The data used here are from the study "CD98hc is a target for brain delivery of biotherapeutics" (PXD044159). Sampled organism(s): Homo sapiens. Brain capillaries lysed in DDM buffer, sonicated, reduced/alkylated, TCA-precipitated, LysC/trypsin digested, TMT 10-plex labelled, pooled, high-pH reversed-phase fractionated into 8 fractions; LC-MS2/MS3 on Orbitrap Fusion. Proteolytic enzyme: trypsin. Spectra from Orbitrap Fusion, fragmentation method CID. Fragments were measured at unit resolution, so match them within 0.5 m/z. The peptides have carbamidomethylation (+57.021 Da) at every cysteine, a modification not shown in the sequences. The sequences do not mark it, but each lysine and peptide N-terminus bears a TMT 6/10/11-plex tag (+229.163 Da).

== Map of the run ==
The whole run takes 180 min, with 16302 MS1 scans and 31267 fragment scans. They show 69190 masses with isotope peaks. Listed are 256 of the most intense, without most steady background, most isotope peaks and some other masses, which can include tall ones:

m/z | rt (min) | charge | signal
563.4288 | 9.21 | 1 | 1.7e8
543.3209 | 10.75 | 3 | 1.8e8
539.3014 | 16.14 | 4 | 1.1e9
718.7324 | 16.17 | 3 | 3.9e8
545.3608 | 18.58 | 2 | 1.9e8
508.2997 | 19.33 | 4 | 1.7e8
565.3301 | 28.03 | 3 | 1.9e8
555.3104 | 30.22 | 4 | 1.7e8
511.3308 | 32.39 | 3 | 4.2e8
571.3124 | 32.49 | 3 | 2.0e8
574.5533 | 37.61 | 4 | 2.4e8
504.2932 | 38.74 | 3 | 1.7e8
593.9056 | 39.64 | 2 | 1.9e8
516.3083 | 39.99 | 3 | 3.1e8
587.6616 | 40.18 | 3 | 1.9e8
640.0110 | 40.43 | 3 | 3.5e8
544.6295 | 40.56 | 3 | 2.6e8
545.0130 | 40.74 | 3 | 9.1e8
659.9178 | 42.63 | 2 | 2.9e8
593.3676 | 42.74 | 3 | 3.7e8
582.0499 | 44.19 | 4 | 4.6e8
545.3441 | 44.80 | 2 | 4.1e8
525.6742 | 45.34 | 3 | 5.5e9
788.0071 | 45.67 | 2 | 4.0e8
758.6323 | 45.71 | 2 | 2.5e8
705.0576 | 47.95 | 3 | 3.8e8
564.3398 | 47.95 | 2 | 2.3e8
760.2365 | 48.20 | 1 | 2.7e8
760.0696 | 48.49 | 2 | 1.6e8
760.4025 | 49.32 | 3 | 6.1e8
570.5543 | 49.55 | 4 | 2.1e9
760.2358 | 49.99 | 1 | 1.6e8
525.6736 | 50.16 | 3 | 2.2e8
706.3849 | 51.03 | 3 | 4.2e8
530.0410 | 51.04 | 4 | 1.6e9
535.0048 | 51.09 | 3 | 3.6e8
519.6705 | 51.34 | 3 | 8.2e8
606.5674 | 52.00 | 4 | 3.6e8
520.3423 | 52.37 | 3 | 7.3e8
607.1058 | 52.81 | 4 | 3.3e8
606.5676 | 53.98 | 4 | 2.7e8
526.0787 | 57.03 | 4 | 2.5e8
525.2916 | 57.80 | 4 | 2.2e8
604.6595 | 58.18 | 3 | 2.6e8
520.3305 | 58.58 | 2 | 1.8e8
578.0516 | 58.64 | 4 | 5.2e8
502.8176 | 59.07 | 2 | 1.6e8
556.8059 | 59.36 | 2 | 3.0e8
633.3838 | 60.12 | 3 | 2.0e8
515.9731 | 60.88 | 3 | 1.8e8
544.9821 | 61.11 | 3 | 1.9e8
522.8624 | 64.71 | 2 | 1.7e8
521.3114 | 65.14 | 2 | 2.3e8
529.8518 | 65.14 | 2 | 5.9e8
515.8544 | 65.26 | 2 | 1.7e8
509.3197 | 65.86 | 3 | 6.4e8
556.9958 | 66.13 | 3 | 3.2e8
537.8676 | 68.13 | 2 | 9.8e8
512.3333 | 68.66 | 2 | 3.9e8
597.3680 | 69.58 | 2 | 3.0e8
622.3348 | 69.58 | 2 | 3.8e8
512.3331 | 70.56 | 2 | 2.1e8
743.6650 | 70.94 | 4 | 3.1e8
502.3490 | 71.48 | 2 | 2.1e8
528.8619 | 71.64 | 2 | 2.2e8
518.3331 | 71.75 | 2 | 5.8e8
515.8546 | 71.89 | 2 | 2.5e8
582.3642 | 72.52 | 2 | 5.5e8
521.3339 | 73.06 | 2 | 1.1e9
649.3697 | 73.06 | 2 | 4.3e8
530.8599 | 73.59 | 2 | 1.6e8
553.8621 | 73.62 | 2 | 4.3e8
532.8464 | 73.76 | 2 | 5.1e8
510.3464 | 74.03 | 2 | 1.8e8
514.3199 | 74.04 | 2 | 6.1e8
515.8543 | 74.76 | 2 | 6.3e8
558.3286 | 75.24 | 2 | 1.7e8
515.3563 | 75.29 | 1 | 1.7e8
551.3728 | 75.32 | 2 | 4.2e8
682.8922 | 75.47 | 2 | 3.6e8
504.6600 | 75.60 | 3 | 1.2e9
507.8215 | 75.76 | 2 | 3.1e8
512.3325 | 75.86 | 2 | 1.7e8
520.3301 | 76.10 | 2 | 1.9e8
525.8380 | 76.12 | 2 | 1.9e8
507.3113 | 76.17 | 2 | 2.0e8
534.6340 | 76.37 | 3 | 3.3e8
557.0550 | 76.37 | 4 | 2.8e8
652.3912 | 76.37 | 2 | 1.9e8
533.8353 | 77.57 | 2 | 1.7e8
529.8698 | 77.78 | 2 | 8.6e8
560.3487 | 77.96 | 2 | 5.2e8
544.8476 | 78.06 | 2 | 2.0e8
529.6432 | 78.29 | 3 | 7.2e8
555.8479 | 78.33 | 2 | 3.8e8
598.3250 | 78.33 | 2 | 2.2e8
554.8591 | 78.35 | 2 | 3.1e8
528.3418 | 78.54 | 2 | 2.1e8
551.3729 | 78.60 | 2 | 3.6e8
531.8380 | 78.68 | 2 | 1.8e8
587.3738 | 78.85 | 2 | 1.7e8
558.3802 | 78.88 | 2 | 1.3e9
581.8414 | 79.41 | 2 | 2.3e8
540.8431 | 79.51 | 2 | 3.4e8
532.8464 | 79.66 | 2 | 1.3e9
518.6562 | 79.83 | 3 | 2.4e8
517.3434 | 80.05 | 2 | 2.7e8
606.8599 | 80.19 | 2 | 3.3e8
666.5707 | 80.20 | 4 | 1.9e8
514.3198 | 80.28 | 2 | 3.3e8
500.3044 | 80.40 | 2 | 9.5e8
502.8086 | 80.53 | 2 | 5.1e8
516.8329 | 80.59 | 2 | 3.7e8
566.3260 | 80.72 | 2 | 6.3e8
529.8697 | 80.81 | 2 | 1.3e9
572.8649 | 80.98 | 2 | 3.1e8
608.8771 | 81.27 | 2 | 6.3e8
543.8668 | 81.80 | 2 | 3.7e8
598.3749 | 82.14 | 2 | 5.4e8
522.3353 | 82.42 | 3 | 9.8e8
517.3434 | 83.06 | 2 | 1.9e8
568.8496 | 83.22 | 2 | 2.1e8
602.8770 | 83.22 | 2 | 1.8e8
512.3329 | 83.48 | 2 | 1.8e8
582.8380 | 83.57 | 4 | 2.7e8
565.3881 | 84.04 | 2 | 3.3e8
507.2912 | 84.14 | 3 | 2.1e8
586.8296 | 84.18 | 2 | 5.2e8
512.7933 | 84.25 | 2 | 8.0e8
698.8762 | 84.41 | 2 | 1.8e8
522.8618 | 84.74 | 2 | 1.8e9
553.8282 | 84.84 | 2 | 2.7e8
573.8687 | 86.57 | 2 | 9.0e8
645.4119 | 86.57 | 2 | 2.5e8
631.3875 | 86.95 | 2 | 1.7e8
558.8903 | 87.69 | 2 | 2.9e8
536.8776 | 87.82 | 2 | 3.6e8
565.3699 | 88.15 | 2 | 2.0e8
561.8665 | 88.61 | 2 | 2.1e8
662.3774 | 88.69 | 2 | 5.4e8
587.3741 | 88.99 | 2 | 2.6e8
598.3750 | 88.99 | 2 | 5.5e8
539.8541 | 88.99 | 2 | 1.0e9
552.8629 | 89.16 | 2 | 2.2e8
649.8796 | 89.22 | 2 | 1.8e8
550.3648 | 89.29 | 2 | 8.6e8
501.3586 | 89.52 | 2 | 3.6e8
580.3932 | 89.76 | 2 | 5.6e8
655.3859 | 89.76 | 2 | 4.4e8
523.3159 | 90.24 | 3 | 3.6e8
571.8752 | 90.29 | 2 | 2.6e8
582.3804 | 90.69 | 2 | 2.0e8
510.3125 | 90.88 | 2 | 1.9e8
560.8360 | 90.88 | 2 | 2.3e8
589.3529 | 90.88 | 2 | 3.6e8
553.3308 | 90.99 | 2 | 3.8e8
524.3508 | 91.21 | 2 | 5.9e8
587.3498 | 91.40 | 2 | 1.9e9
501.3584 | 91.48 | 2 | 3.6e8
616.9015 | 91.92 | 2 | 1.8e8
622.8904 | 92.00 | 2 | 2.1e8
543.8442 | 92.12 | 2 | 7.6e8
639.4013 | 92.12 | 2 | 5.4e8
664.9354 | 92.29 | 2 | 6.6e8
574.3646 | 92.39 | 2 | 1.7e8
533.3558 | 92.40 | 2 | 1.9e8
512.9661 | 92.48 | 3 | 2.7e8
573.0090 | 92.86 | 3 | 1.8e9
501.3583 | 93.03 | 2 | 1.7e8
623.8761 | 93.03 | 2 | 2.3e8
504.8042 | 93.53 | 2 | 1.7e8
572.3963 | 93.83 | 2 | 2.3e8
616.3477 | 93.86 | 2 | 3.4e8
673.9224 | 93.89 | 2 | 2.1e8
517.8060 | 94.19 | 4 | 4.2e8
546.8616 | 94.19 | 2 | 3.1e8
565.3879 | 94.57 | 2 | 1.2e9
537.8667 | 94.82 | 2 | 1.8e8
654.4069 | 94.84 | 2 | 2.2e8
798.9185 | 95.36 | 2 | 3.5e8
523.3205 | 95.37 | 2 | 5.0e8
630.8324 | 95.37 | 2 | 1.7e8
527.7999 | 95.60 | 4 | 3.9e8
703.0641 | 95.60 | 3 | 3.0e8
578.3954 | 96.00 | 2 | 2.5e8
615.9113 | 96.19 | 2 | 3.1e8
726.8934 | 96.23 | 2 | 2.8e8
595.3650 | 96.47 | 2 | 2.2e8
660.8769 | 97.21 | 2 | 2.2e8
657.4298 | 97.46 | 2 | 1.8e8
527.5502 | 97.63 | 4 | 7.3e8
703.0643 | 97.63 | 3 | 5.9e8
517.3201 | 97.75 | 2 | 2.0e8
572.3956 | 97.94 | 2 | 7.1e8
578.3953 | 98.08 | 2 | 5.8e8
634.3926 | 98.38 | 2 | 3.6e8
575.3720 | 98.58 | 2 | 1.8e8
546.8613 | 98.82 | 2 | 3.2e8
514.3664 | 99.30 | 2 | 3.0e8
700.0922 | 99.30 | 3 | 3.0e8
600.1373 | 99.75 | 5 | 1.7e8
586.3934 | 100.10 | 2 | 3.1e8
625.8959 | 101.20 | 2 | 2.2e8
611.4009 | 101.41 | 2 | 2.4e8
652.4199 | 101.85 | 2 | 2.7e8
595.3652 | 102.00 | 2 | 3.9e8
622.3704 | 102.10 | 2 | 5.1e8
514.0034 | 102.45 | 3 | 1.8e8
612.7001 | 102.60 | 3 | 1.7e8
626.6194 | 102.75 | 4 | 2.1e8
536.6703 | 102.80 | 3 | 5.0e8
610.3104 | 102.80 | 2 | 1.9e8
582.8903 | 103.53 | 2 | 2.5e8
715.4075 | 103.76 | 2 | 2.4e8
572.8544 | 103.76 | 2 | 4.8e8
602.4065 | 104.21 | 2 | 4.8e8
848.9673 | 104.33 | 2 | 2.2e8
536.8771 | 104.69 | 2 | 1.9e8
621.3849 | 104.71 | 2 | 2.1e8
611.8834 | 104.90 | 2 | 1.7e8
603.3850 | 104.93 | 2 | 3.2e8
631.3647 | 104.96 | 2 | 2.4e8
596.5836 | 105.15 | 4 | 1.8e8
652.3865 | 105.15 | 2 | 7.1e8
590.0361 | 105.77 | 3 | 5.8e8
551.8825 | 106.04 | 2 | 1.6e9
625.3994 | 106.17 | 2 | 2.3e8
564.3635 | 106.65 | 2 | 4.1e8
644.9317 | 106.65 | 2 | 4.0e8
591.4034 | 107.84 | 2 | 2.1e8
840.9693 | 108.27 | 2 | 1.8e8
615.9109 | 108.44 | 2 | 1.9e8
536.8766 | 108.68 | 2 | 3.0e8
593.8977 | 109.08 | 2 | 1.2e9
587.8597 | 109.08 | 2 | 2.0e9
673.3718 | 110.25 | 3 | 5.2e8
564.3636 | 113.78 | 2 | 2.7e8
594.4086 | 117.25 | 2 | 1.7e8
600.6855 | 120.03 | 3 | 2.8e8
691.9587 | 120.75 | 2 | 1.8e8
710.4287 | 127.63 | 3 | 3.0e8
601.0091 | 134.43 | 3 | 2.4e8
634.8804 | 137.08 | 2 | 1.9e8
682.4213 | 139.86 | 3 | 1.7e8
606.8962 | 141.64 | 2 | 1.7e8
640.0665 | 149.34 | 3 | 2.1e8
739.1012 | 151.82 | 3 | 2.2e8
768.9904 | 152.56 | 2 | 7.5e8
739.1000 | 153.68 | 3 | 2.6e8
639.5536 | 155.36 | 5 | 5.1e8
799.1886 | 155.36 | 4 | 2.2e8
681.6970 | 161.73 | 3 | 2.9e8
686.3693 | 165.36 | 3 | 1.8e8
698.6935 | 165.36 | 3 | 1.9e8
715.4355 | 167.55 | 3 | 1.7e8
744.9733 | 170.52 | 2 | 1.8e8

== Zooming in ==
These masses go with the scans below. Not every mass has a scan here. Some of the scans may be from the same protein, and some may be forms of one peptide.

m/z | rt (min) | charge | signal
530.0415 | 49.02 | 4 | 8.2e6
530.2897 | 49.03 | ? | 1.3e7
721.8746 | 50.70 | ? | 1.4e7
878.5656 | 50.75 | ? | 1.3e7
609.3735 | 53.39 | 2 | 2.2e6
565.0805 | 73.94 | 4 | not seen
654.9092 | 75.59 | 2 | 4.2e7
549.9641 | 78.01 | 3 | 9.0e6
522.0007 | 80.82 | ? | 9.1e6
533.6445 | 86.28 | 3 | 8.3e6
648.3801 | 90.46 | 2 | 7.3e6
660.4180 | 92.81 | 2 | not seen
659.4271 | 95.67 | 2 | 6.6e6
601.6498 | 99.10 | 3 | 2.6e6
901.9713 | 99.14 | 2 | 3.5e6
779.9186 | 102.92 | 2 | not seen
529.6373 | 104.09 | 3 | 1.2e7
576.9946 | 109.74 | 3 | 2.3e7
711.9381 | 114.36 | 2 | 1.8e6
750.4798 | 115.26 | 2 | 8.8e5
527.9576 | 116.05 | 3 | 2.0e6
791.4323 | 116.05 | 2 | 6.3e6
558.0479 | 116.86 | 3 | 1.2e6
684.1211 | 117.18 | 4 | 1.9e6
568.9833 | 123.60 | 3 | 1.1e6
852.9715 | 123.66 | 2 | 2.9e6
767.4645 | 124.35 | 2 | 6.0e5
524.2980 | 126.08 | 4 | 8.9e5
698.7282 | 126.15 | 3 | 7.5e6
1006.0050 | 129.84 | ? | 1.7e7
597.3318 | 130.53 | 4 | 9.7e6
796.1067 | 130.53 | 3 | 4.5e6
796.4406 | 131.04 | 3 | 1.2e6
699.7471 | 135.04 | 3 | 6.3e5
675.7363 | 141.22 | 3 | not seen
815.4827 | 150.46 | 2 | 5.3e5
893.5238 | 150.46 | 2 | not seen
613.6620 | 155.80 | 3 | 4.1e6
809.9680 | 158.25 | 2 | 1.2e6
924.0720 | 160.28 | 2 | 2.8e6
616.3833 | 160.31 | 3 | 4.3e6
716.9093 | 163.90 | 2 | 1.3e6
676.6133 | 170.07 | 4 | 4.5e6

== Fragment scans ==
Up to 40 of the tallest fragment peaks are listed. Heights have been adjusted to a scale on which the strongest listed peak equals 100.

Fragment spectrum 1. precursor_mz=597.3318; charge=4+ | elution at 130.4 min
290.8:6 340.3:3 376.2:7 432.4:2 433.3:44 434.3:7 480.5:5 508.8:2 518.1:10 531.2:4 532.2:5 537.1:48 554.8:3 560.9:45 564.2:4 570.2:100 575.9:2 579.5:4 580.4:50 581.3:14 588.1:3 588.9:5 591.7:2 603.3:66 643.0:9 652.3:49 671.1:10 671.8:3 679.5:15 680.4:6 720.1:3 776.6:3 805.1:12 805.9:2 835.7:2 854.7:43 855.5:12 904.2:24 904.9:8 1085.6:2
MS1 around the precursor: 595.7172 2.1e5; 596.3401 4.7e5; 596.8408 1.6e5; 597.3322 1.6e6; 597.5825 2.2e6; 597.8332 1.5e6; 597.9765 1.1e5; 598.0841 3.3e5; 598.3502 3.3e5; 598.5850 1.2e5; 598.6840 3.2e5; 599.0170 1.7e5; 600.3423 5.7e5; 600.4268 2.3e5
Putative peptide: VQFHTCAIHDLGVVFGK
Reliability: 99%
Protein: Tensin-1 (TNS1, Q9HBL0)
Fragment annotation: 290.8 (y3++), 340.3 (y4++), 376.2 (y1), 433.3 (y2), 434.3 (y2 isotope), 518.1 (b11+++), 532.2 (y8++), 537.1 (b12+++ or b7++), 570.2 (b13+++), 580.4 (y3), 581.3 (y3 isotope), 603.3 (b14+++), 652.3 (b15+++), 671.1 (b16+++), 679.5 (y4), 680.4 (y4 isotope), 720.1 (b10++), 776.6 (b11++), 805.1 (b12++), 835.7 (y6), 854.7 (b13++), 904.2 (b14++)

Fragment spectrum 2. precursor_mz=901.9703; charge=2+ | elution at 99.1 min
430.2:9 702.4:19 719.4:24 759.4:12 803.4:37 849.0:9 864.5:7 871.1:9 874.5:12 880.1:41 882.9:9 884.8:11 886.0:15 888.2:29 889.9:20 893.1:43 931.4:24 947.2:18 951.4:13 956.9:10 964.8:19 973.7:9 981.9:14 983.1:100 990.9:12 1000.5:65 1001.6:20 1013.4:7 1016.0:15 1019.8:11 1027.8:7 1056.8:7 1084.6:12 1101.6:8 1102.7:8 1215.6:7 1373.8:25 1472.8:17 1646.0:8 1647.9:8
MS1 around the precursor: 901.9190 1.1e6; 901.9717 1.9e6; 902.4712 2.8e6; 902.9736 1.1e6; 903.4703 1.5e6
Putative peptide: TVGTNTPPSPGFGWR
Reliability: 90%
Protein: Tensin-1 (TNS1, Q9HBL0)
Fragment annotation: 430.2 (b2), 702.4 (b5), 719.4 (y6), 803.4 (b6), 893.1 (parent-H2O++), 1000.5 (y9), 1001.6 (y9 isotope), 1084.6 (b9), 1101.6 (y10), 1215.6 (y11), 1373.8 (y13), 1472.8 (y14)

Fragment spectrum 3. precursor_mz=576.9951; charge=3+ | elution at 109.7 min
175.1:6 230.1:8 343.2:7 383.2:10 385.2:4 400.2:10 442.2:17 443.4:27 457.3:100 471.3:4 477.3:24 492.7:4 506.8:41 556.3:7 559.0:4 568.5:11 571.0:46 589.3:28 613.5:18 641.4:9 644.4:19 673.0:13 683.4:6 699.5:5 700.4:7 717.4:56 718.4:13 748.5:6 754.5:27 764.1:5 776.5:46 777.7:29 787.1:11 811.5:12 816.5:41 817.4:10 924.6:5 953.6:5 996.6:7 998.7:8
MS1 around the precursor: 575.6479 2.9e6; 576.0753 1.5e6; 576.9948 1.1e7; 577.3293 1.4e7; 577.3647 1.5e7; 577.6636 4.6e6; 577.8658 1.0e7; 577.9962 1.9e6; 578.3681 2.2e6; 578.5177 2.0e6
Putative peptide: AAALGYHVQFGPLR
Reliability: 99%
Protein: von Willebrand factor A domain-containing protein 1 (VWA1, Q6PCB0)
Fragment annotation: 175.1 (y1), 385.2 (y3), 442.2 (y4), 443.4 (b3), 457.3 (b7++), 477.3 (y8++ or y13+++), 506.8 (b8++), 556.3 (b4), 559.0 (y9++), 589.3 (y5), 613.5 (b5), 673.0 (b11++), 699.5 (y6-H2O), 700.4 (y6-NH3), 717.4 (y6), 718.4 (y6 isotope), 748.5 (a6), 776.5 (b6), 777.7 (b13++), 816.5 (y7), 817.4 (y7 isotope), 953.6 (y8)

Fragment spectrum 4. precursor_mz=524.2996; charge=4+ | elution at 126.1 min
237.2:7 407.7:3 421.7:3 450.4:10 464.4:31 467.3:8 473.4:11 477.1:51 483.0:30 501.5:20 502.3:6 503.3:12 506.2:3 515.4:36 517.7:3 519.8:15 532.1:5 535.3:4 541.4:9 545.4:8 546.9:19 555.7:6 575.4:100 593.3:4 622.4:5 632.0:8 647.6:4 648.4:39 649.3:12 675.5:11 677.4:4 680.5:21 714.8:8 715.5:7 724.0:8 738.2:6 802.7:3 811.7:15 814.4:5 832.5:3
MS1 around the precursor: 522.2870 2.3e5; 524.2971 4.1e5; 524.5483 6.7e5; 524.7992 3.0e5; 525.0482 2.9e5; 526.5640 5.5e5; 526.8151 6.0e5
Putative peptide: SIAFPSIGSGRN(+0.98)GFPK
Reliability: 95%
Protein: Core histone macro-H2A.1 (MACROH2A1, O75367)
Fragment annotation: 237.2 (y2++), 473.4 (y2 or a3), 483.0 (y12+++), 501.5 (b3), 502.3 (b3 isotope), 503.3 (y7++), 519.8 (parent-H2O++++), 545.4 (b9++), 546.9 (y8++), 575.4 (y9++), 632.0 (y10++), 648.4 (b4), 649.3 (b4 isotope), 675.5 (y11++), 677.4 (y4), 724.0 (y12++), 738.2 (b13++), 811.7 (b14++), 814.4 (b6-H2O), 832.5 (b6)

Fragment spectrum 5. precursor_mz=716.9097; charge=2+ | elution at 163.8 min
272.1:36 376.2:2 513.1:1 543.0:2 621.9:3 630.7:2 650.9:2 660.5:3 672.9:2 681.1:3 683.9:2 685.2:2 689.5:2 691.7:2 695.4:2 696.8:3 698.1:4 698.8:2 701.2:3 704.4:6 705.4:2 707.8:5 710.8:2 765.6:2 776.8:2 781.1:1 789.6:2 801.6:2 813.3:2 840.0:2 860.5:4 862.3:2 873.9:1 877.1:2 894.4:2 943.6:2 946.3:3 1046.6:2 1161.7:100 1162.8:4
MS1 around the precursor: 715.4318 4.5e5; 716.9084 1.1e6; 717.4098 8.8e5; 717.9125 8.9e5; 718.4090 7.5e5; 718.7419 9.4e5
Putative peptide: unidentified

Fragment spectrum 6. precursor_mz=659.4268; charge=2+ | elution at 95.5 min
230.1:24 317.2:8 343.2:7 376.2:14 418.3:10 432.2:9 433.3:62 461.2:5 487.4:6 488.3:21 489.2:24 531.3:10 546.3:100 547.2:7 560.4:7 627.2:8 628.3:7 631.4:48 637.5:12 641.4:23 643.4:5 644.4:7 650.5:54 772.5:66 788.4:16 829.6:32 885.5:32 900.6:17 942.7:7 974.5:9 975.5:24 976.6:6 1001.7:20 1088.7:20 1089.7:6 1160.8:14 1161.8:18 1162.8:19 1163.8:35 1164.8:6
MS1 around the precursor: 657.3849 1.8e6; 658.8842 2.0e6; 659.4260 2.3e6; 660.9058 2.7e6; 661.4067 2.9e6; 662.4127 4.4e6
Putative peptide: STAGLIIGK
Reliability: 99%
Protein: RNA-binding protein Nova-1 (NOVA1, P51513) (or a close relative)
Fragment annotation: 317.2 (b1), 376.2 (y1), 418.3 (b2), 433.3 (y2), 461.2 (a3), 489.2 (b3), 546.3 (y3 or b4), 631.4 (a5), 641.4 (b5-H2O or y4-H2O), 650.5 (parent-H2O++), 772.5 (y5), 829.6 (y6), 885.5 (b7), 900.6 (y7), 942.7 (b8), 1001.7 (y8)

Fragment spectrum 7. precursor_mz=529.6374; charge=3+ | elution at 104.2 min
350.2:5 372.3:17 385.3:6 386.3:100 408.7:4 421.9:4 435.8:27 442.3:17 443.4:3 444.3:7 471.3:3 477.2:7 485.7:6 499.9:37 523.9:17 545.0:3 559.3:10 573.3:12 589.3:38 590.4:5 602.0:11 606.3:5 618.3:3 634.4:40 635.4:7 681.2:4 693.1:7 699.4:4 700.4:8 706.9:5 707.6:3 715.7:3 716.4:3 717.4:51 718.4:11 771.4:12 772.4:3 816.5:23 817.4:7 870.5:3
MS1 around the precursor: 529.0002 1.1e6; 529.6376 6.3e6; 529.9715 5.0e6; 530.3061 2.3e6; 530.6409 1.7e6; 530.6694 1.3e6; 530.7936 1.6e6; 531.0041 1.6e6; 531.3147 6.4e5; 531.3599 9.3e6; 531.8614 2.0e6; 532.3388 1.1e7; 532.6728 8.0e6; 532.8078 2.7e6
Compared with scan 3, the neutral mass is about 142.07 Da lighter. Shared peaks include that scan's y3, y4, y5, y6 and y7. Moved by the same mass, divided by the ion's charge: scan 3's b5 to 471.3 (b3 here), b6 to 634.4 (b4 here), b8++ to 435.8 (b6++ here), b11++ to 602.0 (b9++ here), b13++ to 706.9 (b11++ here).
Putative peptide: ALGYHVQFGPLR
Reliability: 99%
Protein: von Willebrand factor A domain-containing protein 1 (VWA1, Q6PCB0)
Fragment annotation: 385.3 (y3), 386.3 (a2), 408.7 (y7++), 435.8 (b6++), 442.3 (y4), 471.3 (b3), 477.2 (y8++), 499.9 (b7++), 523.9 (parent-H2O+++), 573.3 (b8++), 589.3 (y5), 590.4 (y5 isotope), 602.0 (b9++), 634.4 (b4), 635.4 (b4 isotope), 700.4 (y6-NH3), 706.9 (b11++), 717.4 (y6), 718.4 (y6 isotope), 771.4 (b5), 772.4 (b5 isotope), 816.5 (y7), 817.4 (y7 isotope), 870.5 (b6)

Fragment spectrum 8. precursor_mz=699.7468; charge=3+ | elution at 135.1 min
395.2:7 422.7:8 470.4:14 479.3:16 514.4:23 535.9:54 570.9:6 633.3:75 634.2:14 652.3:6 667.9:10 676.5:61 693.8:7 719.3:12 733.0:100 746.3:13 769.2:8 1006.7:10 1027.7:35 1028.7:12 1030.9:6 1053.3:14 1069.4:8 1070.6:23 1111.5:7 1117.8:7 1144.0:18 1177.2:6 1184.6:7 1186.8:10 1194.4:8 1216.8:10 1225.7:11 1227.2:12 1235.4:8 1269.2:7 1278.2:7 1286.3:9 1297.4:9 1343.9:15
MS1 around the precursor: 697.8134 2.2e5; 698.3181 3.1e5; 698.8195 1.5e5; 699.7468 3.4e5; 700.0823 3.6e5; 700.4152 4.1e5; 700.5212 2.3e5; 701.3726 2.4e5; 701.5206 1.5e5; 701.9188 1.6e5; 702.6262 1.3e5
Putative peptide: VYQHSIIPLALPCK
Reliability: 90%
Protein: Tensin-1 (TNS1, Q9HBL0)
Fragment annotation: 422.7 (b5++), 479.3 (b6++), 514.4 (y7++), 535.9 (b7++), 570.9 (y8++), 633.3 (y3), 634.2 (y3 isotope), 667.9 (b10-NH3++ or b10-H2O++), 676.5 (b10++), 693.8 (parent-H2O+++), 733.0 (b11++), 746.3 (y4), 1027.7 (y7), 1028.7 (y7 isotope), 1070.6 (b7)

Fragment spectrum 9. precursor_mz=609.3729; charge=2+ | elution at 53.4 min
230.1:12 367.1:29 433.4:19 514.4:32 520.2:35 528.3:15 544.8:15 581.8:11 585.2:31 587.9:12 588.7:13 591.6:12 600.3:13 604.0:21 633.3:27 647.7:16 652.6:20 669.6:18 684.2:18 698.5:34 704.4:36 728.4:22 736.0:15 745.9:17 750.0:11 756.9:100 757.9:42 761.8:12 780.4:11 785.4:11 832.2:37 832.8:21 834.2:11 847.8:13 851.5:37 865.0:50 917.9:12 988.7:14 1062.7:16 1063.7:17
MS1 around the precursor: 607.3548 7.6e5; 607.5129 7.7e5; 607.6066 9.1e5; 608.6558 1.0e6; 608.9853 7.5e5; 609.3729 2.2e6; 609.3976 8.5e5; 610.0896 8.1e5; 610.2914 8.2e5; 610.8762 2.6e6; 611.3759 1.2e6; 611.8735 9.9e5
Putative peptide: HFALSGK
Reliability: 99%
Protein: SRSF protein kinase 2 (SRPK2, P78362)
Fragment annotation: 367.1 (b1), 433.4 (y2), 514.4 (b2), 520.2 (y3), 585.2 (b3), 600.3 (parent-H2O++), 633.3 (y4), 698.5 (b4), 704.4 (y5), 785.4 (b5), 851.5 (y6)

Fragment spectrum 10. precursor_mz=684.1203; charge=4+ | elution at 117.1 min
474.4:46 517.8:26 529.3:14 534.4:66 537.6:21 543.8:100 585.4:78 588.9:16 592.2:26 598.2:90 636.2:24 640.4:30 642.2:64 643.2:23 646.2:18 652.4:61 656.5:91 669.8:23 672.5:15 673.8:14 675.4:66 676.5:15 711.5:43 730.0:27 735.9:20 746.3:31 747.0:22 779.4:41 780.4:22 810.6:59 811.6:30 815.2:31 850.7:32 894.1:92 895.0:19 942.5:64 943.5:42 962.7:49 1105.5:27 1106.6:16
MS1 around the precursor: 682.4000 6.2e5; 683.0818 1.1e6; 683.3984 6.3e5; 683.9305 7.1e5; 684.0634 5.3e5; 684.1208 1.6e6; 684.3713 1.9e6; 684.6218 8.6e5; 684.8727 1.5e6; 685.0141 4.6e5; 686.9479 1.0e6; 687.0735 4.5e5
Putative peptide: LVGVLVHSGQASGGHYYSYIIQR
Reliability: 99%
Protein: Ubiquitin carboxyl-terminal hydrolase 9X (USP9X, Q93008) (or a close relative)
Fragment annotation: 474.4 (b7++), 517.8 (b8++), 529.3 (y4), 543.8 (b15+++), 642.2 (y17+++), 652.4 (b17+++), 669.8 (y11-H2O++), 711.5 (b5), 735.9 (b19+++), 746.3 (b14++), 779.4 (y6), 780.4 (y6 isotope), 810.6 (b6), 811.6 (b6 isotope), 815.2 (b15++), 850.7 (y15++), 894.1 (y16++), 942.5 (y7), 943.5 (y7 isotope), 962.7 (y17++), 1105.5 (y8), 1106.6 (y8 isotope)

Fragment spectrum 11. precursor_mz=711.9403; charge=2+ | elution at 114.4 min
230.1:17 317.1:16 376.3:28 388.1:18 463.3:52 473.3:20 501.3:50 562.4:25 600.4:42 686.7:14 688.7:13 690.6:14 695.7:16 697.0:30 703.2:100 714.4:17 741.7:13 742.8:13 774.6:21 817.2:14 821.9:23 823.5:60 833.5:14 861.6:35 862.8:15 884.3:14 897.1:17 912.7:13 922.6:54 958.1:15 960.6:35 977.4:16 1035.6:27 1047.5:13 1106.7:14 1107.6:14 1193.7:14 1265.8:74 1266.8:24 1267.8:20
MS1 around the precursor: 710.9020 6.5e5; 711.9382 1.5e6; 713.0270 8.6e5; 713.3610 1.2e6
Putative peptide: SAIVNFVSK
Reliability: 99%
Protein: Tensin-1 (TNS1, Q9HBL0) (or a close relative)
Fragment annotation: 317.1 (b1), 376.3 (y1), 388.1 (b2), 463.3 (y2), 473.3 (a3), 501.3 (b3), 562.4 (y3), 600.4 (b4), 703.2 (parent-H2O++), 714.4 (b5), 823.5 (y5), 833.5 (a6), 861.6 (b6), 862.8 (b6 isotope), 922.6 (y6), 960.6 (b7), 1035.6 (y7), 1047.5 (b8), 1106.7 (y8)

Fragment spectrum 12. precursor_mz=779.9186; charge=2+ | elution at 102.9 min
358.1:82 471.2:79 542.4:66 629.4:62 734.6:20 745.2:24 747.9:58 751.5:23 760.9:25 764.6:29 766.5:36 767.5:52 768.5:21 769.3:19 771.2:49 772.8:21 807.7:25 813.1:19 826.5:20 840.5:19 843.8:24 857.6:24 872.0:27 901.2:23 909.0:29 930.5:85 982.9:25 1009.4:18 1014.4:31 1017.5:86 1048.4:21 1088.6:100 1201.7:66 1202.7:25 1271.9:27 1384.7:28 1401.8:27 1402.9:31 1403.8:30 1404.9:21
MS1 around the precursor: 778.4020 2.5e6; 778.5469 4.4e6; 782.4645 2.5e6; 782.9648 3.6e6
Putative peptide: QLASPCGAWALR
Reliability: 99%
Protein: Neurobeachin-like protein 2 (NBEAL2, Q6ZNJ1)
Fragment annotation: 358.1 (b1), 471.2 (b2), 542.4 (b3), 629.4 (b4), 771.2 (parent-H2O++), 930.5 (y8), 1014.4 (b8), 1017.5 (y9), 1088.6 (y10), 1201.7 (y11), 1202.7 (y11 isotope), 1384.7 (b11)

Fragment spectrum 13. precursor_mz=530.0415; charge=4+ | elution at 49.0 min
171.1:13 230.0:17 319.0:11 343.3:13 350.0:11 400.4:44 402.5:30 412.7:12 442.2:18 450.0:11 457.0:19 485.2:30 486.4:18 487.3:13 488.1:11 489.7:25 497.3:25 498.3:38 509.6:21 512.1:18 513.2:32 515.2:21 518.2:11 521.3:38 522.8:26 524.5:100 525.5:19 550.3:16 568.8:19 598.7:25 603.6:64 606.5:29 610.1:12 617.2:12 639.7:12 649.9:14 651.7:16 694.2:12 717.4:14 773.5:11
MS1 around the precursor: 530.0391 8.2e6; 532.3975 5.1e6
Putative peptide: no reliable match

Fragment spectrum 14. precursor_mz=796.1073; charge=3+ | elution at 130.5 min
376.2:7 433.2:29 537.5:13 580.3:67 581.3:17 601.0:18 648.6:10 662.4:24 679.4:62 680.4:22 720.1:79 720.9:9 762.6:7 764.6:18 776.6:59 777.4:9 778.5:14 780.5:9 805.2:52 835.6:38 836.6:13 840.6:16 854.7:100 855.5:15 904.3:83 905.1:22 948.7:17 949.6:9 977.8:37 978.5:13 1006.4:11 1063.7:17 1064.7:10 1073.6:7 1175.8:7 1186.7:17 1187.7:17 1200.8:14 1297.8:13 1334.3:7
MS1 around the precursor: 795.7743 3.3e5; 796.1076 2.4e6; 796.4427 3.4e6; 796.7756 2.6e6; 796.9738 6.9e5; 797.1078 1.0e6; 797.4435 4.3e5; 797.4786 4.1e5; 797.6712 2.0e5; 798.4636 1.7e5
Same neutral mass as scan 1, in a different charge state and at about the same time. Recurring here: that scan's b12++, b13++, b14++, y1, y2, y3, y4 and y6.
Putative peptide: VQFHTCAIHDLGVVFGK
Reliability: 99%
Protein: Tensin-1 (TNS1, Q9HBL0)
Fragment annotation: 376.2 (y1), 433.2 (y2), 537.5 (b7++), 580.3 (y3), 581.3 (y3 isotope), 601.0 (y9++), 648.6 (y10-H2O++), 662.4 (b9++ or y4-NH3), 679.4 (y4), 680.4 (y4 isotope), 720.1 (b10++), 776.6 (b11++), 778.5 (y5), 805.2 (b12++), 835.6 (y6), 836.6 (y6 isotope), 854.7 (b13++), 904.3 (b14++), 948.7 (y7), 949.6 (y7 isotope), 977.8 (b15++), 1006.4 (b16++), 1063.7 (y8), 1064.7 (y8 isotope), 1073.6 (b7), 1186.7 (b8), 1200.8 (y9)

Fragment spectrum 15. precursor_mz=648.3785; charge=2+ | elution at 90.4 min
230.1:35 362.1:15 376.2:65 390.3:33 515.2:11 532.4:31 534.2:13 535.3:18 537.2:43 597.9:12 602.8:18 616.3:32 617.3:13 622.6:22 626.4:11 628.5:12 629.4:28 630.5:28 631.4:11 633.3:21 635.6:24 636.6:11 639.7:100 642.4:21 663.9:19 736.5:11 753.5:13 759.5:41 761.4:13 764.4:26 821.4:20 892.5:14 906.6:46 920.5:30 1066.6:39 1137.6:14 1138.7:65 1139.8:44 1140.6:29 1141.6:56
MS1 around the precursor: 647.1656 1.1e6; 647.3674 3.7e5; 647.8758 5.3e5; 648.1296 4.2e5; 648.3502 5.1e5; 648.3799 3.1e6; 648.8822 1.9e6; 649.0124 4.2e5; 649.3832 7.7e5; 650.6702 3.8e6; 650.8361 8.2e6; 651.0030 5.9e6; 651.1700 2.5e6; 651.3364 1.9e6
Putative peptide: CFLNGVK
Reliability: 95%
Protein: H(+)/Cl(-) exchange transporter 7 (CLCN7, P51798)
Fragment annotation: 362.1 (a1), 376.2 (y1), 390.3 (b1), 532.4 (y3), 537.2 (b2), 629.4 (y4-NH3), 639.7 (parent-H2O++), 759.5 (y5), 764.4 (b4), 821.4 (b5), 892.5 (a6), 906.6 (y6), 920.5 (b6)

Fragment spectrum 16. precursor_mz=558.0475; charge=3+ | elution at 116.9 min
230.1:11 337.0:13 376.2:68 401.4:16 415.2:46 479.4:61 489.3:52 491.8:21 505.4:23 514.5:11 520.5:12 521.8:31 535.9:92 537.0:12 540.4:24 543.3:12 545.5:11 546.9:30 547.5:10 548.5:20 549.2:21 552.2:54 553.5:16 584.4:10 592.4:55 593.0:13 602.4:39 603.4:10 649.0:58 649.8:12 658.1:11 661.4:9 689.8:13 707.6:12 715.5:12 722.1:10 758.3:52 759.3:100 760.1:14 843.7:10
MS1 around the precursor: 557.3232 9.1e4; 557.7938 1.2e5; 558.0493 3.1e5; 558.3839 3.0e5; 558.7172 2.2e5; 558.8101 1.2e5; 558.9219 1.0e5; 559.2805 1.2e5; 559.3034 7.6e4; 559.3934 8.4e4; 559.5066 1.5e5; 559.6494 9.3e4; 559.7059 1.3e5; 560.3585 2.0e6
Putative peptide: KLEQLLIK
Reliability: 99%
Protein: ZZ-type zinc finger-containing protein 3 (ZZZ3, Q8IYH5)
Fragment annotation: 376.2 (y1), 415.2 (b3++), 479.4 (b4++), 489.3 (y2), 535.9 (b5++), 543.3 (y7++), 552.2 (parent-H2O+++), 584.4 (y3-H2O), 592.4 (b6++), 602.4 (y3), 603.4 (y3 isotope), 649.0 (b7++), 715.5 (y4), 843.7 (y5)

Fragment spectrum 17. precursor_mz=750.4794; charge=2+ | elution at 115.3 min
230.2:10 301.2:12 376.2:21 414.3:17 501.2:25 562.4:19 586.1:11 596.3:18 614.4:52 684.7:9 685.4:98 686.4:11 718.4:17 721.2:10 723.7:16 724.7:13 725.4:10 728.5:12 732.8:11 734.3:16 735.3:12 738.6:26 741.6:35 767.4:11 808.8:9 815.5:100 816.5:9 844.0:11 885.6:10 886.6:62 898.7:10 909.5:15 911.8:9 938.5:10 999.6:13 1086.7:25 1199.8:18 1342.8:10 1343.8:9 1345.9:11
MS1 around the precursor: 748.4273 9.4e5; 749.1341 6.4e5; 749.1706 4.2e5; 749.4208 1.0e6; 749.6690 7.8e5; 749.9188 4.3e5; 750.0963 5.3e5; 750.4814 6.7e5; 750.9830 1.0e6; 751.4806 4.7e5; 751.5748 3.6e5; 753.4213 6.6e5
Putative peptide: ALSIAPGVSVK
Reliability: 99%
Protein: WD repeat-containing protein 17 (WDR17, Q8IZU2)
Fragment annotation: 301.2 (b1), 376.2 (y1), 414.3 (b2), 501.2 (b3), 562.4 (y3), 596.3 (b4-H2O), 614.4 (b4), 685.4 (b5), 686.4 (b5 isotope), 718.4 (y5), 741.6 (parent-H2O++), 815.5 (y6), 816.5 (y6 isotope), 886.6 (y7), 938.5 (b8), 999.6 (y8), 1086.7 (y9), 1199.8 (y10)

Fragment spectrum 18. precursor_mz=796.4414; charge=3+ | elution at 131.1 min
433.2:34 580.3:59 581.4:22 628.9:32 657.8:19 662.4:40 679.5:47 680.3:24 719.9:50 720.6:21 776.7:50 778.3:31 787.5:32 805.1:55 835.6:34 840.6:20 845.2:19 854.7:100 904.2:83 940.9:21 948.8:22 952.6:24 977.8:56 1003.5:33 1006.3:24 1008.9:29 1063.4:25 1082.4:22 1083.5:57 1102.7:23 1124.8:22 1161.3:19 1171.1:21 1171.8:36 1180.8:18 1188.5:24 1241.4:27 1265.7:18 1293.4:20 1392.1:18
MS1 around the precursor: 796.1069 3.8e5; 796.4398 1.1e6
Putative peptide: VQFHTCAIHDLGVVFGK picked at isotope +1
Reliability: 99%
Protein: Tensin-1 (TNS1, Q9HBL0)
Fragment annotation: 433.2 (y2), 580.3 (y3), 581.4 (y3 isotope), 657.8 (y10++), 662.4 (b9++), 679.5 (y4), 680.3 (y4 isotope), 719.9 (b10++), 776.7 (b11++), 778.3 (y5), 805.1 (b12++), 835.6 (y6), 854.7 (b13++), 904.2 (b14++), 948.8 (y7), 977.8 (b15++), 1006.3 (b16++), 1063.4 (y8)

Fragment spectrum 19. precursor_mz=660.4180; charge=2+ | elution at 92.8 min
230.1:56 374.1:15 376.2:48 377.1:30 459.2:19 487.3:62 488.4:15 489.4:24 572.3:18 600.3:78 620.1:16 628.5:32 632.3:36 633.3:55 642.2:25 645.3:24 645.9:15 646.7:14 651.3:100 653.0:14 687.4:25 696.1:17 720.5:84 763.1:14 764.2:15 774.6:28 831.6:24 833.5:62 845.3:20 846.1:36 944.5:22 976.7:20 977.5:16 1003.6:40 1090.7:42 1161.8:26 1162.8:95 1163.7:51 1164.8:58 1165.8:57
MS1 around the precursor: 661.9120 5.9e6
Putative peptide: SGLLSGSIK
Reliability: 99%
Protein: Tensin-1 (TNS1, Q9HBL0)
Fragment annotation: 374.1 (b2), 376.2 (y1), 459.2 (a3), 487.3 (b3), 488.4 (b3 isotope), 489.4 (y2), 600.3 (b4), 633.3 (y4), 651.3 (parent-H2O++), 687.4 (b5), 720.5 (y5), 831.6 (b7), 833.5 (y6), 944.5 (b8), 1003.6 (y8)

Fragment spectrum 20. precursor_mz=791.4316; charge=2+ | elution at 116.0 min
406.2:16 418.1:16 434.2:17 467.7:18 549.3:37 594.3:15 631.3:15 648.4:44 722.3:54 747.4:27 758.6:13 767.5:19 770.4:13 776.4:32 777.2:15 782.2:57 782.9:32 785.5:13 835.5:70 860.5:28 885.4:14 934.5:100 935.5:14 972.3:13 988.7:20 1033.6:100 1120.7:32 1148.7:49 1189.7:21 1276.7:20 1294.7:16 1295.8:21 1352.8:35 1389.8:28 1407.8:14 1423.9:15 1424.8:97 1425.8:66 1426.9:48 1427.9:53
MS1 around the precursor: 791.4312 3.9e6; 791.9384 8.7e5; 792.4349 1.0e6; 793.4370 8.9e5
Putative peptide: GFCQLVVSSSLR
Reliability: 99%
Protein: Solute carrier family 12 member 7 (SLC12A7, Q9Y666)
Fragment annotation: 406.2 (a2), 434.2 (b2), 549.3 (y5), 594.3 (b3), 631.3 (y6-NH3), 648.4 (y6), 722.3 (b4), 747.4 (y7), 782.2 (parent-H2O++), 835.5 (b5), 860.5 (y8), 934.5 (b6), 935.5 (b6 isotope), 988.7 (y9), 1033.6 (b7), 1120.7 (b8), 1148.7 (y10), 1189.7 (b9-H2O), 1276.7 (b10-H2O), 1294.7 (b10), 1295.8 (y11), 1389.8 (b11-H2O), 1407.8 (b11)

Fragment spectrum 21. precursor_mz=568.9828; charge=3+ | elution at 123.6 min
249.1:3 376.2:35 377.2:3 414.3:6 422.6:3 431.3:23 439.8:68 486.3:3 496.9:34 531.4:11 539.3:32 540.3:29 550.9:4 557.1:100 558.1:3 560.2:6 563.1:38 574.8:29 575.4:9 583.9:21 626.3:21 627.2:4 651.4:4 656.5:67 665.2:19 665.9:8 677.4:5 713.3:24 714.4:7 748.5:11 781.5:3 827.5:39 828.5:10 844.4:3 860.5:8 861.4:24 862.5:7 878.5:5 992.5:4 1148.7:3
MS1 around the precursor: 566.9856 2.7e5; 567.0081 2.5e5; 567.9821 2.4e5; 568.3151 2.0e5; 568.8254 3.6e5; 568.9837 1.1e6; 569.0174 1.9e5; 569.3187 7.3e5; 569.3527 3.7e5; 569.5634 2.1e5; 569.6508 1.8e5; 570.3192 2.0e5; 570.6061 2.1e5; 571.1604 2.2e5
Putative peptide: VNTGFLMSSYK
Reliability: 99%
Protein: Arpin (ARPIN, Q7Z6K5)
Fragment annotation: 376.2 (y1), 377.2 (y1 isotope), 431.3 (b6++), 496.9 (b7++), 531.4 (b8-H2O++), 539.3 (y2), 563.1 (parent-H2O+++), 574.8 (b9-H2O++), 583.9 (b9++), 626.3 (y3), 627.2 (y3 isotope), 656.5 (b10-H2O++), 665.2 (b10++), 713.3 (y4), 714.4 (y4 isotope), 748.5 (b5), 844.4 (y5), 861.4 (b6), 862.5 (b6 isotope), 992.5 (b7)

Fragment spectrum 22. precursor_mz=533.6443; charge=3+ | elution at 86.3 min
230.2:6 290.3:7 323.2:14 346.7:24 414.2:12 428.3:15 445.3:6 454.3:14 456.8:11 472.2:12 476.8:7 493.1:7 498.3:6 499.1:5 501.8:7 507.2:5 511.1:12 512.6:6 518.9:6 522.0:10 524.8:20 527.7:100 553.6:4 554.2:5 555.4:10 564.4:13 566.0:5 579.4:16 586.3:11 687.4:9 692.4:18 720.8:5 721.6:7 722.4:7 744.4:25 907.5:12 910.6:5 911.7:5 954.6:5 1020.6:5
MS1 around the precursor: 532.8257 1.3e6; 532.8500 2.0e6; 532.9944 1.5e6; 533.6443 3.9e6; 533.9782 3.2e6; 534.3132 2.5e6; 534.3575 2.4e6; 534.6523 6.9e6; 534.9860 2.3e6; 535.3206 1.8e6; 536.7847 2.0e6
Putative peptide: HVLLYGTNPLSR
Reliability: 99%
Protein: Histone deacetylase 7 (HDAC7, Q8WUI4)
Fragment annotation: 290.3 (b3++), 346.7 (b4++), 428.3 (b5++), 445.3 (y8-H2O++), 454.3 (y8++ or y4-H2O), 456.8 (b6++), 472.2 (y4), 498.3 (b7-H2O++), 501.8 (y9-H2O++), 507.2 (b7++), 511.1 (y9++), 527.7 (parent-H2O+++), 555.4 (b8-H2O++), 564.4 (b8++), 579.4 (b3), 586.3 (y5), 687.4 (y6), 692.4 (b4), 744.4 (y7), 907.5 (y8), 1020.6 (y9)

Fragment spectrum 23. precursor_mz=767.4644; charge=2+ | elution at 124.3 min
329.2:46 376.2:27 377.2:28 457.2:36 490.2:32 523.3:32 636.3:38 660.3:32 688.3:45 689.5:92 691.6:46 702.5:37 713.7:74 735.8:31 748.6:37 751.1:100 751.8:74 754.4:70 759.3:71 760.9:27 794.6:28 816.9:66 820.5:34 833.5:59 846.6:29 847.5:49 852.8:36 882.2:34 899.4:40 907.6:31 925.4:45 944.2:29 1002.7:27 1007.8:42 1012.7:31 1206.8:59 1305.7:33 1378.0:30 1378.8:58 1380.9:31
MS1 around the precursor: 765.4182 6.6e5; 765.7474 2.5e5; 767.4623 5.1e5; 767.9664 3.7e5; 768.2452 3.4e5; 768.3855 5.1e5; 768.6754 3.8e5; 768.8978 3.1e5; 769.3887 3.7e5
Putative peptide: VQACPILFK
Reliability: 80%
Alternative assignments: YEGGPLRRK, 10%
Another sequence also explains some of the peaks.
Protein: Sphingosine 1-phosphate receptor 3 (S1PR3, Q99500), if the peptide is right
Fragment annotation (first sequence): 329.2 (b1), 376.2 (y1), 457.2 (b2), 523.3 (y2), 636.3 (y3), 688.3 (b4), 846.6 (y5)

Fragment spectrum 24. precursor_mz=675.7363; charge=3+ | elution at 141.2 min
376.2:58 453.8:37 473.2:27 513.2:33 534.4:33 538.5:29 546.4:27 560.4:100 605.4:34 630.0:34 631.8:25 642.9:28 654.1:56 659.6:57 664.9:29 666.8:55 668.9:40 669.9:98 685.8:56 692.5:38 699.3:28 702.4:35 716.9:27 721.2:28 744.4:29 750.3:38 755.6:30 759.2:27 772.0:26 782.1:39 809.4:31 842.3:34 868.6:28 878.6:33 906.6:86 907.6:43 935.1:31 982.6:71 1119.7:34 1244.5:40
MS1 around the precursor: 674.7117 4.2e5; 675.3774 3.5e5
Putative peptide: IVEAILNHPGFAASK
Reliability: 95%
Protein: Short transient receptor potential channel 3 (TRPC3, Q13507)
Fragment annotation: 376.2 (y1), 453.8 (y7++), 534.4 (y3), 560.4 (b8++), 605.4 (y4), 669.9 (parent-H2O+++), 692.5 (y11++), 755.6 (b5), 782.1 (b13++), 809.4 (y6), 842.3 (y14++), 868.6 (b6), 906.6 (y7), 907.6 (y7 isotope), 982.6 (b7), 1119.7 (b8)

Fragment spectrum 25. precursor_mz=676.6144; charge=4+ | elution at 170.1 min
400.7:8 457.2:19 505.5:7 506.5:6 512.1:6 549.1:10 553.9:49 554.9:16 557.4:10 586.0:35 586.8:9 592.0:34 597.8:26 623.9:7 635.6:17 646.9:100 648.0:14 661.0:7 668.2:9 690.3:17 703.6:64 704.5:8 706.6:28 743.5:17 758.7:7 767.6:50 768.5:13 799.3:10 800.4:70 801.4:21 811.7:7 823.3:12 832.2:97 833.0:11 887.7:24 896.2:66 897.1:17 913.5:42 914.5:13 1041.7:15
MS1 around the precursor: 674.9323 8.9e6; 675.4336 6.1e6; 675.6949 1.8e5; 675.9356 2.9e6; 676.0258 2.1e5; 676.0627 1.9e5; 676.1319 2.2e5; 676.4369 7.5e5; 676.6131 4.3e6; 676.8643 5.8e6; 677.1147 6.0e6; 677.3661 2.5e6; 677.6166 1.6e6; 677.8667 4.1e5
Putative peptide: VLDWGLQEQLWPHMEALRPR
Reliability: 99%
Protein: Inositol-3-phosphate synthase 1 (ISYNA1, Q9NPH2)
Fragment annotation: 400.7 (b5++), 505.5 (y8++), 512.1 (y12+++), 553.9 (y9++), 557.4 (b3), 586.0 (b8++), 597.8 (y14+++), 635.6 (y15+++), 646.9 (y10++), 703.6 (y11++), 706.6 (b10++), 743.5 (b4), 767.6 (y12++), 799.3 (b11++), 800.4 (b5), 801.4 (b5 isotope), 811.7 (b18+++), 832.2 (y13++), 896.2 (y14++), 913.5 (b6), 914.5 (b6 isotope), 1041.7 (b7)

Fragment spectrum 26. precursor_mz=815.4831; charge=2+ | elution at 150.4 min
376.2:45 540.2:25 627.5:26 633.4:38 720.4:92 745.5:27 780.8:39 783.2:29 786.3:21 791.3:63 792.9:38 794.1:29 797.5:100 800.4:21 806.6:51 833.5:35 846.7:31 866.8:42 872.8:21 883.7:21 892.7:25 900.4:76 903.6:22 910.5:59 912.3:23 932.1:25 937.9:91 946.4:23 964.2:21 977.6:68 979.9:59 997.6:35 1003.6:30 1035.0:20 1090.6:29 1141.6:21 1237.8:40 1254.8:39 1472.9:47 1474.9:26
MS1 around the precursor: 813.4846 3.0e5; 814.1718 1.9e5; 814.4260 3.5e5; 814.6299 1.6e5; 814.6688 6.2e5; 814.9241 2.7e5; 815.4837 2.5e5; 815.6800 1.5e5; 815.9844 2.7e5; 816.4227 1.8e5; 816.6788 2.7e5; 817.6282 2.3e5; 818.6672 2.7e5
Against scan 19, this peptide measures about 310.13 Da heavier. Recurring here: that scan's y1, y4, y5, y6 and y8. Shifted by that mass: that scan's b3 to 797.5 (b5 here), b4 to 910.5 (b6 here), b5 to 997.6 (b7 here), b7 to 1141.6 (b9 here).
Putative peptide: YFSGLLSGSIK
Reliability: 99%
Protein: Tensin-1 (TNS1, Q9HBL0)
Fragment annotation: 376.2 (y1), 540.2 (b2), 633.4 (y4), 720.4 (y5), 797.5 (b5), 806.6 (parent-H2O++), 833.5 (y6), 910.5 (b6), 946.4 (y7), 997.6 (b7), 1003.6 (y8), 1090.6 (y9), 1141.6 (b9), 1237.8 (y10)

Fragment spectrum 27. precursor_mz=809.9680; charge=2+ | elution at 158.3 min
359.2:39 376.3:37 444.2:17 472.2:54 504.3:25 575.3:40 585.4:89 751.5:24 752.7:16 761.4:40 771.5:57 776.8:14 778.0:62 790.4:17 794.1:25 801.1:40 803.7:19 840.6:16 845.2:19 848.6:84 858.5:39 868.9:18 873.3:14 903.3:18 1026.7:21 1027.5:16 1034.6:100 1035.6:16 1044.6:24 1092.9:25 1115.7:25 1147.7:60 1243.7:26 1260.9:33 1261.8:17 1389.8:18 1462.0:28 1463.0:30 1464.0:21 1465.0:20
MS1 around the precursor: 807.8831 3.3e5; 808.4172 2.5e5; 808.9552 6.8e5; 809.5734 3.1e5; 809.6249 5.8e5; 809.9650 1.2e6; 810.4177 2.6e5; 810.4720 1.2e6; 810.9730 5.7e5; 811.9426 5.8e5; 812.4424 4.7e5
Putative peptide: ELLWSWAQK
Reliability: 99%
Protein: Interleukin-1 receptor-associated kinase 3 (IRAK3, Q9Y616)
Fragment annotation: 359.2 (b1), 376.3 (y1), 444.2 (a2), 472.2 (b2), 504.3 (y2), 575.3 (y3), 585.4 (b3), 761.4 (y4), 771.5 (b4), 801.1 (parent-H2O++), 840.6 (b5-H2O), 848.6 (y5), 858.5 (b5), 1026.7 (b6-H2O), 1027.5 (b6-H2O isotope), 1034.6 (y6), 1035.6 (y6 isotope), 1044.6 (b6), 1115.7 (b7), 1147.7 (y7), 1243.7 (b8), 1260.9 (y8), 1261.8 (y8 isotope)

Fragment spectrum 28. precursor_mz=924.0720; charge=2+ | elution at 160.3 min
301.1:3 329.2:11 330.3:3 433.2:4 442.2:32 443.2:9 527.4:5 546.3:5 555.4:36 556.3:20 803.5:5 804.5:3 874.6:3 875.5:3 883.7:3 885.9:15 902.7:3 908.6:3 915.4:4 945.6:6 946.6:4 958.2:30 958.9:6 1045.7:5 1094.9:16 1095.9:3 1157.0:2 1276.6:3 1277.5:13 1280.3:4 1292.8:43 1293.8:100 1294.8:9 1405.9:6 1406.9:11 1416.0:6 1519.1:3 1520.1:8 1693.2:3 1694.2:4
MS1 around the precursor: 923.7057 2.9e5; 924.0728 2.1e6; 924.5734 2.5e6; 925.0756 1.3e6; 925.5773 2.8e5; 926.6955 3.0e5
Putative peptide: VLIPSYAAGSIIGK
Reliability: 99%
Protein: RNA-binding protein Nova-1 (NOVA1, P51513) (or a close relative)
Fragment annotation: 301.1 (a1), 329.2 (b1), 433.2 (y2), 442.2 (b2), 443.2 (b2 isotope), 527.4 (a3), 546.3 (y3), 555.4 (b3), 803.5 (y6), 804.5 (y6 isotope), 902.7 (b6), 1292.8 (y11), 1405.9 (y12), 1519.1 (y13)

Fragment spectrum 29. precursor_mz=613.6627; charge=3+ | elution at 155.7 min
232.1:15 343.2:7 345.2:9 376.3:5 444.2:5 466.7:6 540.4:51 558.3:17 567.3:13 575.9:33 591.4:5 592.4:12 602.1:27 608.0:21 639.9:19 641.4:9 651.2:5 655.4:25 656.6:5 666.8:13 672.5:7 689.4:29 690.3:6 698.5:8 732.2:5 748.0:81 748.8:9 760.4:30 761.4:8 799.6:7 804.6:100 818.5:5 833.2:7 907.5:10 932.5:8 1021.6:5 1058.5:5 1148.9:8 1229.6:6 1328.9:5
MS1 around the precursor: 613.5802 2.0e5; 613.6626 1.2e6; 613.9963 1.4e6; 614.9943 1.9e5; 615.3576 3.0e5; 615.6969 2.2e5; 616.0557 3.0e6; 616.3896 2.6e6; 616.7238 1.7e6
Putative peptide: LPSQYNFAMNVLGR
Reliability: 99%
Protein: Nuclear pore membrane glycoprotein 210 (NUP210, Q8TEM1)
Fragment annotation: 232.1 (y2), 343.2 (b1), 345.2 (y3), 444.2 (y4), 466.7 (b6++), 540.4 (b7++), 558.3 (y5), 575.9 (b8++), 608.0 (parent-H2O+++), 641.4 (b9++), 655.4 (b4), 656.6 (b4 isotope), 689.4 (y6), 690.3 (y6 isotope), 698.5 (b10++), 748.0 (b11++), 760.4 (y7), 761.4 (y7 isotope), 804.6 (b12++), 818.5 (b5), 833.2 (b13++), 907.5 (y8), 932.5 (b6), 1021.6 (y9)

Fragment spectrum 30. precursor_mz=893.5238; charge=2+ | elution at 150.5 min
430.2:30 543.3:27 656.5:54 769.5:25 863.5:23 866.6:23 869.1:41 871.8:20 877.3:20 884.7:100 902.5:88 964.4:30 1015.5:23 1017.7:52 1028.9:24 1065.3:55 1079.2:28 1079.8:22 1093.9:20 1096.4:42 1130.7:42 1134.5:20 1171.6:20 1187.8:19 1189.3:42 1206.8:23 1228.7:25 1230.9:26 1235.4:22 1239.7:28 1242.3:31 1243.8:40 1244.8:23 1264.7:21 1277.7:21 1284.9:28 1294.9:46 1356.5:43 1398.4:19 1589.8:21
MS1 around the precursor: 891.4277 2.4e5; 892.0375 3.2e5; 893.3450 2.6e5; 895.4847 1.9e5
Putative peptide: SLILLDLSYNHLR
Reliability: 90%
Protein: Fibromodulin (FMOD, Q06828)
Fragment annotation: 430.2 (b2), 543.3 (b3), 656.5 (b4), 769.5 (b5), 866.6 (b6-H2O), 902.5 (y7), 1017.7 (y8), 1130.7 (y9), 1243.8 (y10), 1244.8 (y10 isotope), 1356.5 (y11)

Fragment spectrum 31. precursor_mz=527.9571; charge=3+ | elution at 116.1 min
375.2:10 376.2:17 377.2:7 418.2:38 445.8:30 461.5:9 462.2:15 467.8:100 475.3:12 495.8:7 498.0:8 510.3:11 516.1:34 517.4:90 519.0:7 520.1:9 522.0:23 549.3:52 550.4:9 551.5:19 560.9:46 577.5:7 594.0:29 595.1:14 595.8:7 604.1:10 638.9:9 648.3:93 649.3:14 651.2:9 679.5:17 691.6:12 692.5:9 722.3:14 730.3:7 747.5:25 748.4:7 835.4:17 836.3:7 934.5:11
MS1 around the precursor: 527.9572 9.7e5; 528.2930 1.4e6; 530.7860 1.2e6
Same neutral mass as scan 20, in a different charge state and at about the same time. The peaks in common include that scan's b4, b5, b6, y5 and y7.
Putative peptide: GFCQLVVSSSLR
Reliability: 99%
Protein: Solute carrier family 12 member 7 (SLC12A7, Q9Y666)
Fragment annotation: 375.2 (y3), 418.2 (b5++), 462.2 (y4), 467.8 (b6++), 517.4 (b7++), 522.0 (parent-H2O+++), 549.3 (y5), 550.4 (y5 isotope), 560.9 (b8++), 638.9 (b10-H2O++), 648.3 (y6 or y11++), 722.3 (b4), 730.3 (y7-NH3), 747.5 (y7), 748.4 (y7 isotope), 835.4 (b5), 836.3 (b5 isotope), 934.5 (b6)

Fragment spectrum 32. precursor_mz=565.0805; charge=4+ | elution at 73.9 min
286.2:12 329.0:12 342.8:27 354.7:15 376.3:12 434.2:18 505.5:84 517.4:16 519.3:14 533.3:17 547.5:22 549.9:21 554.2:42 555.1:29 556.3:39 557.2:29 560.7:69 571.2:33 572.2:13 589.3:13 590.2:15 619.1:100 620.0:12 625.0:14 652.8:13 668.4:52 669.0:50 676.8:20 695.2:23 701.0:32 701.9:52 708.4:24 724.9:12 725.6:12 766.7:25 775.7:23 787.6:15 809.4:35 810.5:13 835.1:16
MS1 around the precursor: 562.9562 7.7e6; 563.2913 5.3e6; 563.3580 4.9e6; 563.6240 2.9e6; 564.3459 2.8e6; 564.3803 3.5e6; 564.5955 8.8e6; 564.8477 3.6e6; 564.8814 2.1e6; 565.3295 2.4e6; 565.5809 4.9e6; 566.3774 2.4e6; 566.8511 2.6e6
Putative peptide: PKPIDVQVITHHMQR
Reliability: 99%
Protein: Actin-related protein 3 (ACTR3, P61158)
Fragment annotation: 286.2 (y4++ or y2-NH3), 342.8 (b2++), 354.7 (y5++), 434.2 (y3), 505.5 (b5++), 560.7 (parent-H2O++++), 571.2 (y4), 572.2 (y4 isotope), 619.1 (b7++), 625.0 (y10++), 668.4 (b8++), 695.2 (b14+++), 708.4 (y5), 724.9 (b9++), 766.7 (b10-H2O++), 775.7 (b10++), 787.6 (y13++), 809.4 (y6), 810.5 (y6 isotope), 835.1 (b11-H2O++)

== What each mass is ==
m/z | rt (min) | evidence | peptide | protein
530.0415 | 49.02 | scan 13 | unassigned | -
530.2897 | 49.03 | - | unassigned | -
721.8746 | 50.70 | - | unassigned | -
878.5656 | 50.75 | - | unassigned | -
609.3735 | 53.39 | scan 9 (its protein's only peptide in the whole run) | HFALSGK | SRPK2 (rests on one peptide)
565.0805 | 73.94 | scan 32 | PKPIDVQVITHHMQR | ACTR3
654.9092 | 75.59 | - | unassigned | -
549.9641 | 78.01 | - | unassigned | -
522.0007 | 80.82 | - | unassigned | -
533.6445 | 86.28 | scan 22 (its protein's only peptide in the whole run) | HVLLYGTNPLSR | HDAC7 (rests on one peptide)
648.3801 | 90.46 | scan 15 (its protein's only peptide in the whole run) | CFLNGVK | CLCN7 (rests on one peptide)
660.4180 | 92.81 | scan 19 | SGLLSGSIK | TNS1
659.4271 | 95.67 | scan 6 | STAGLIIGK | NOVA1 (or a close relative)
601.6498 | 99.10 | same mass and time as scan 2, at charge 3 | TVGTNTPPSPGFGWR | TNS1
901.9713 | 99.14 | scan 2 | TVGTNTPPSPGFGWR | TNS1
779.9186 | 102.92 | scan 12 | QLASPCGAWALR | NBEAL2
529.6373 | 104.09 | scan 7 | ALGYHVQFGPLR | VWA1
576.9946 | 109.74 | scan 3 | AAALGYHVQFGPLR | VWA1
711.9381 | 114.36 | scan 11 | SAIVNFVSK | TNS1 (or a close relative)
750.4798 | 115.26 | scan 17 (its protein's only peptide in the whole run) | ALSIAPGVSVK | WDR17 (rests on one peptide)
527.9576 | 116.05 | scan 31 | GFCQLVVSSSLR | SLC12A7
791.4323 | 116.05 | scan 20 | GFCQLVVSSSLR | SLC12A7
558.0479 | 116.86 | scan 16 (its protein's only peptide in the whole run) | KLEQLLIK | ZZZ3 (rests on one peptide)
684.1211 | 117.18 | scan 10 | LVGVLVHSGQASGGHYYSYIIQR | USP9X (or a close relative)
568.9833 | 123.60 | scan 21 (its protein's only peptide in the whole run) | VNTGFLMSSYK | ARPIN (rests on one peptide)
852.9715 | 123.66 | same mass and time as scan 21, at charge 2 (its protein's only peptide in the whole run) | VNTGFLMSSYK | ARPIN (rests on one peptide)
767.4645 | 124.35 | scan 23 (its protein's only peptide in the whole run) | VQACPILFK (uncertain) | S1PR3, if the peptide is right (rests on one peptide)
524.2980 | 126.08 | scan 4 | SIAFPSIGSGRN(+0.98)GFPK | MACROH2A1
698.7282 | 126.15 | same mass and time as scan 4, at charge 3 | SIAFPSIGSGRN(+0.98)GFPK | MACROH2A1
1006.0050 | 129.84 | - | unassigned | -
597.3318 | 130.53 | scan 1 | VQFHTCAIHDLGVVFGK | TNS1
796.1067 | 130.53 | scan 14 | VQFHTCAIHDLGVVFGK | TNS1
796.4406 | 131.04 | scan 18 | VQFHTCAIHDLGVVFGK picked at isotope +1 | TNS1
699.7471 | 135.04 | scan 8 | VYQHSIIPLALPCK | TNS1
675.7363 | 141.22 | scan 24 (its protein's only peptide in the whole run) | IVEAILNHPGFAASK | TRPC3 (rests on one peptide)
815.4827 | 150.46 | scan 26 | YFSGLLSGSIK | TNS1
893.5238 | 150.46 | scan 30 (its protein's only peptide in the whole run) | SLILLDLSYNHLR | FMOD (rests on one peptide)
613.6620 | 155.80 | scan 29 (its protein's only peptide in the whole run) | LPSQYNFAMNVLGR | NUP210 (rests on one peptide)
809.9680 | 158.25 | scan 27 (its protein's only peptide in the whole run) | ELLWSWAQK | IRAK3 (rests on one peptide)
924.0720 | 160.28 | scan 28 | VLIPSYAAGSIIGK | NOVA1 (or a close relative)
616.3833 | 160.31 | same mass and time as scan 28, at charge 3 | VLIPSYAAGSIIGK | NOVA1 (or a close relative)
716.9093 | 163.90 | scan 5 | unassigned | -
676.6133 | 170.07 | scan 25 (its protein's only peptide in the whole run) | VLDWGLQEQLWPHMEALRPR | ISYNA1 (rests on one peptide)

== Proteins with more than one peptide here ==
- Scans 1, 2, 8, 11, 14, 18, 19 and 26: 6 peptides of Tensin-1 (TNS1, Q9HBL0). These scans cover residues 293-303, 391-407, 1288-1302, 1658-1671 and 1822-1830 of its 1839 residues. 1 of the peptides could also come from a close relative.
- Scans 3 and 7: 2 peptides of von Willebrand factor A domain-containing protein 1 (VWA1, Q6PCB0). These scans cover residues 359-372 of its 445 residues.
- Scans 6 and 28: 2 peptides of RNA-binding protein Nova-1 (NOVA1, P51513). These scans cover residues 54-67 and 181-189 of its 507 residues. Each could also come from a close relative.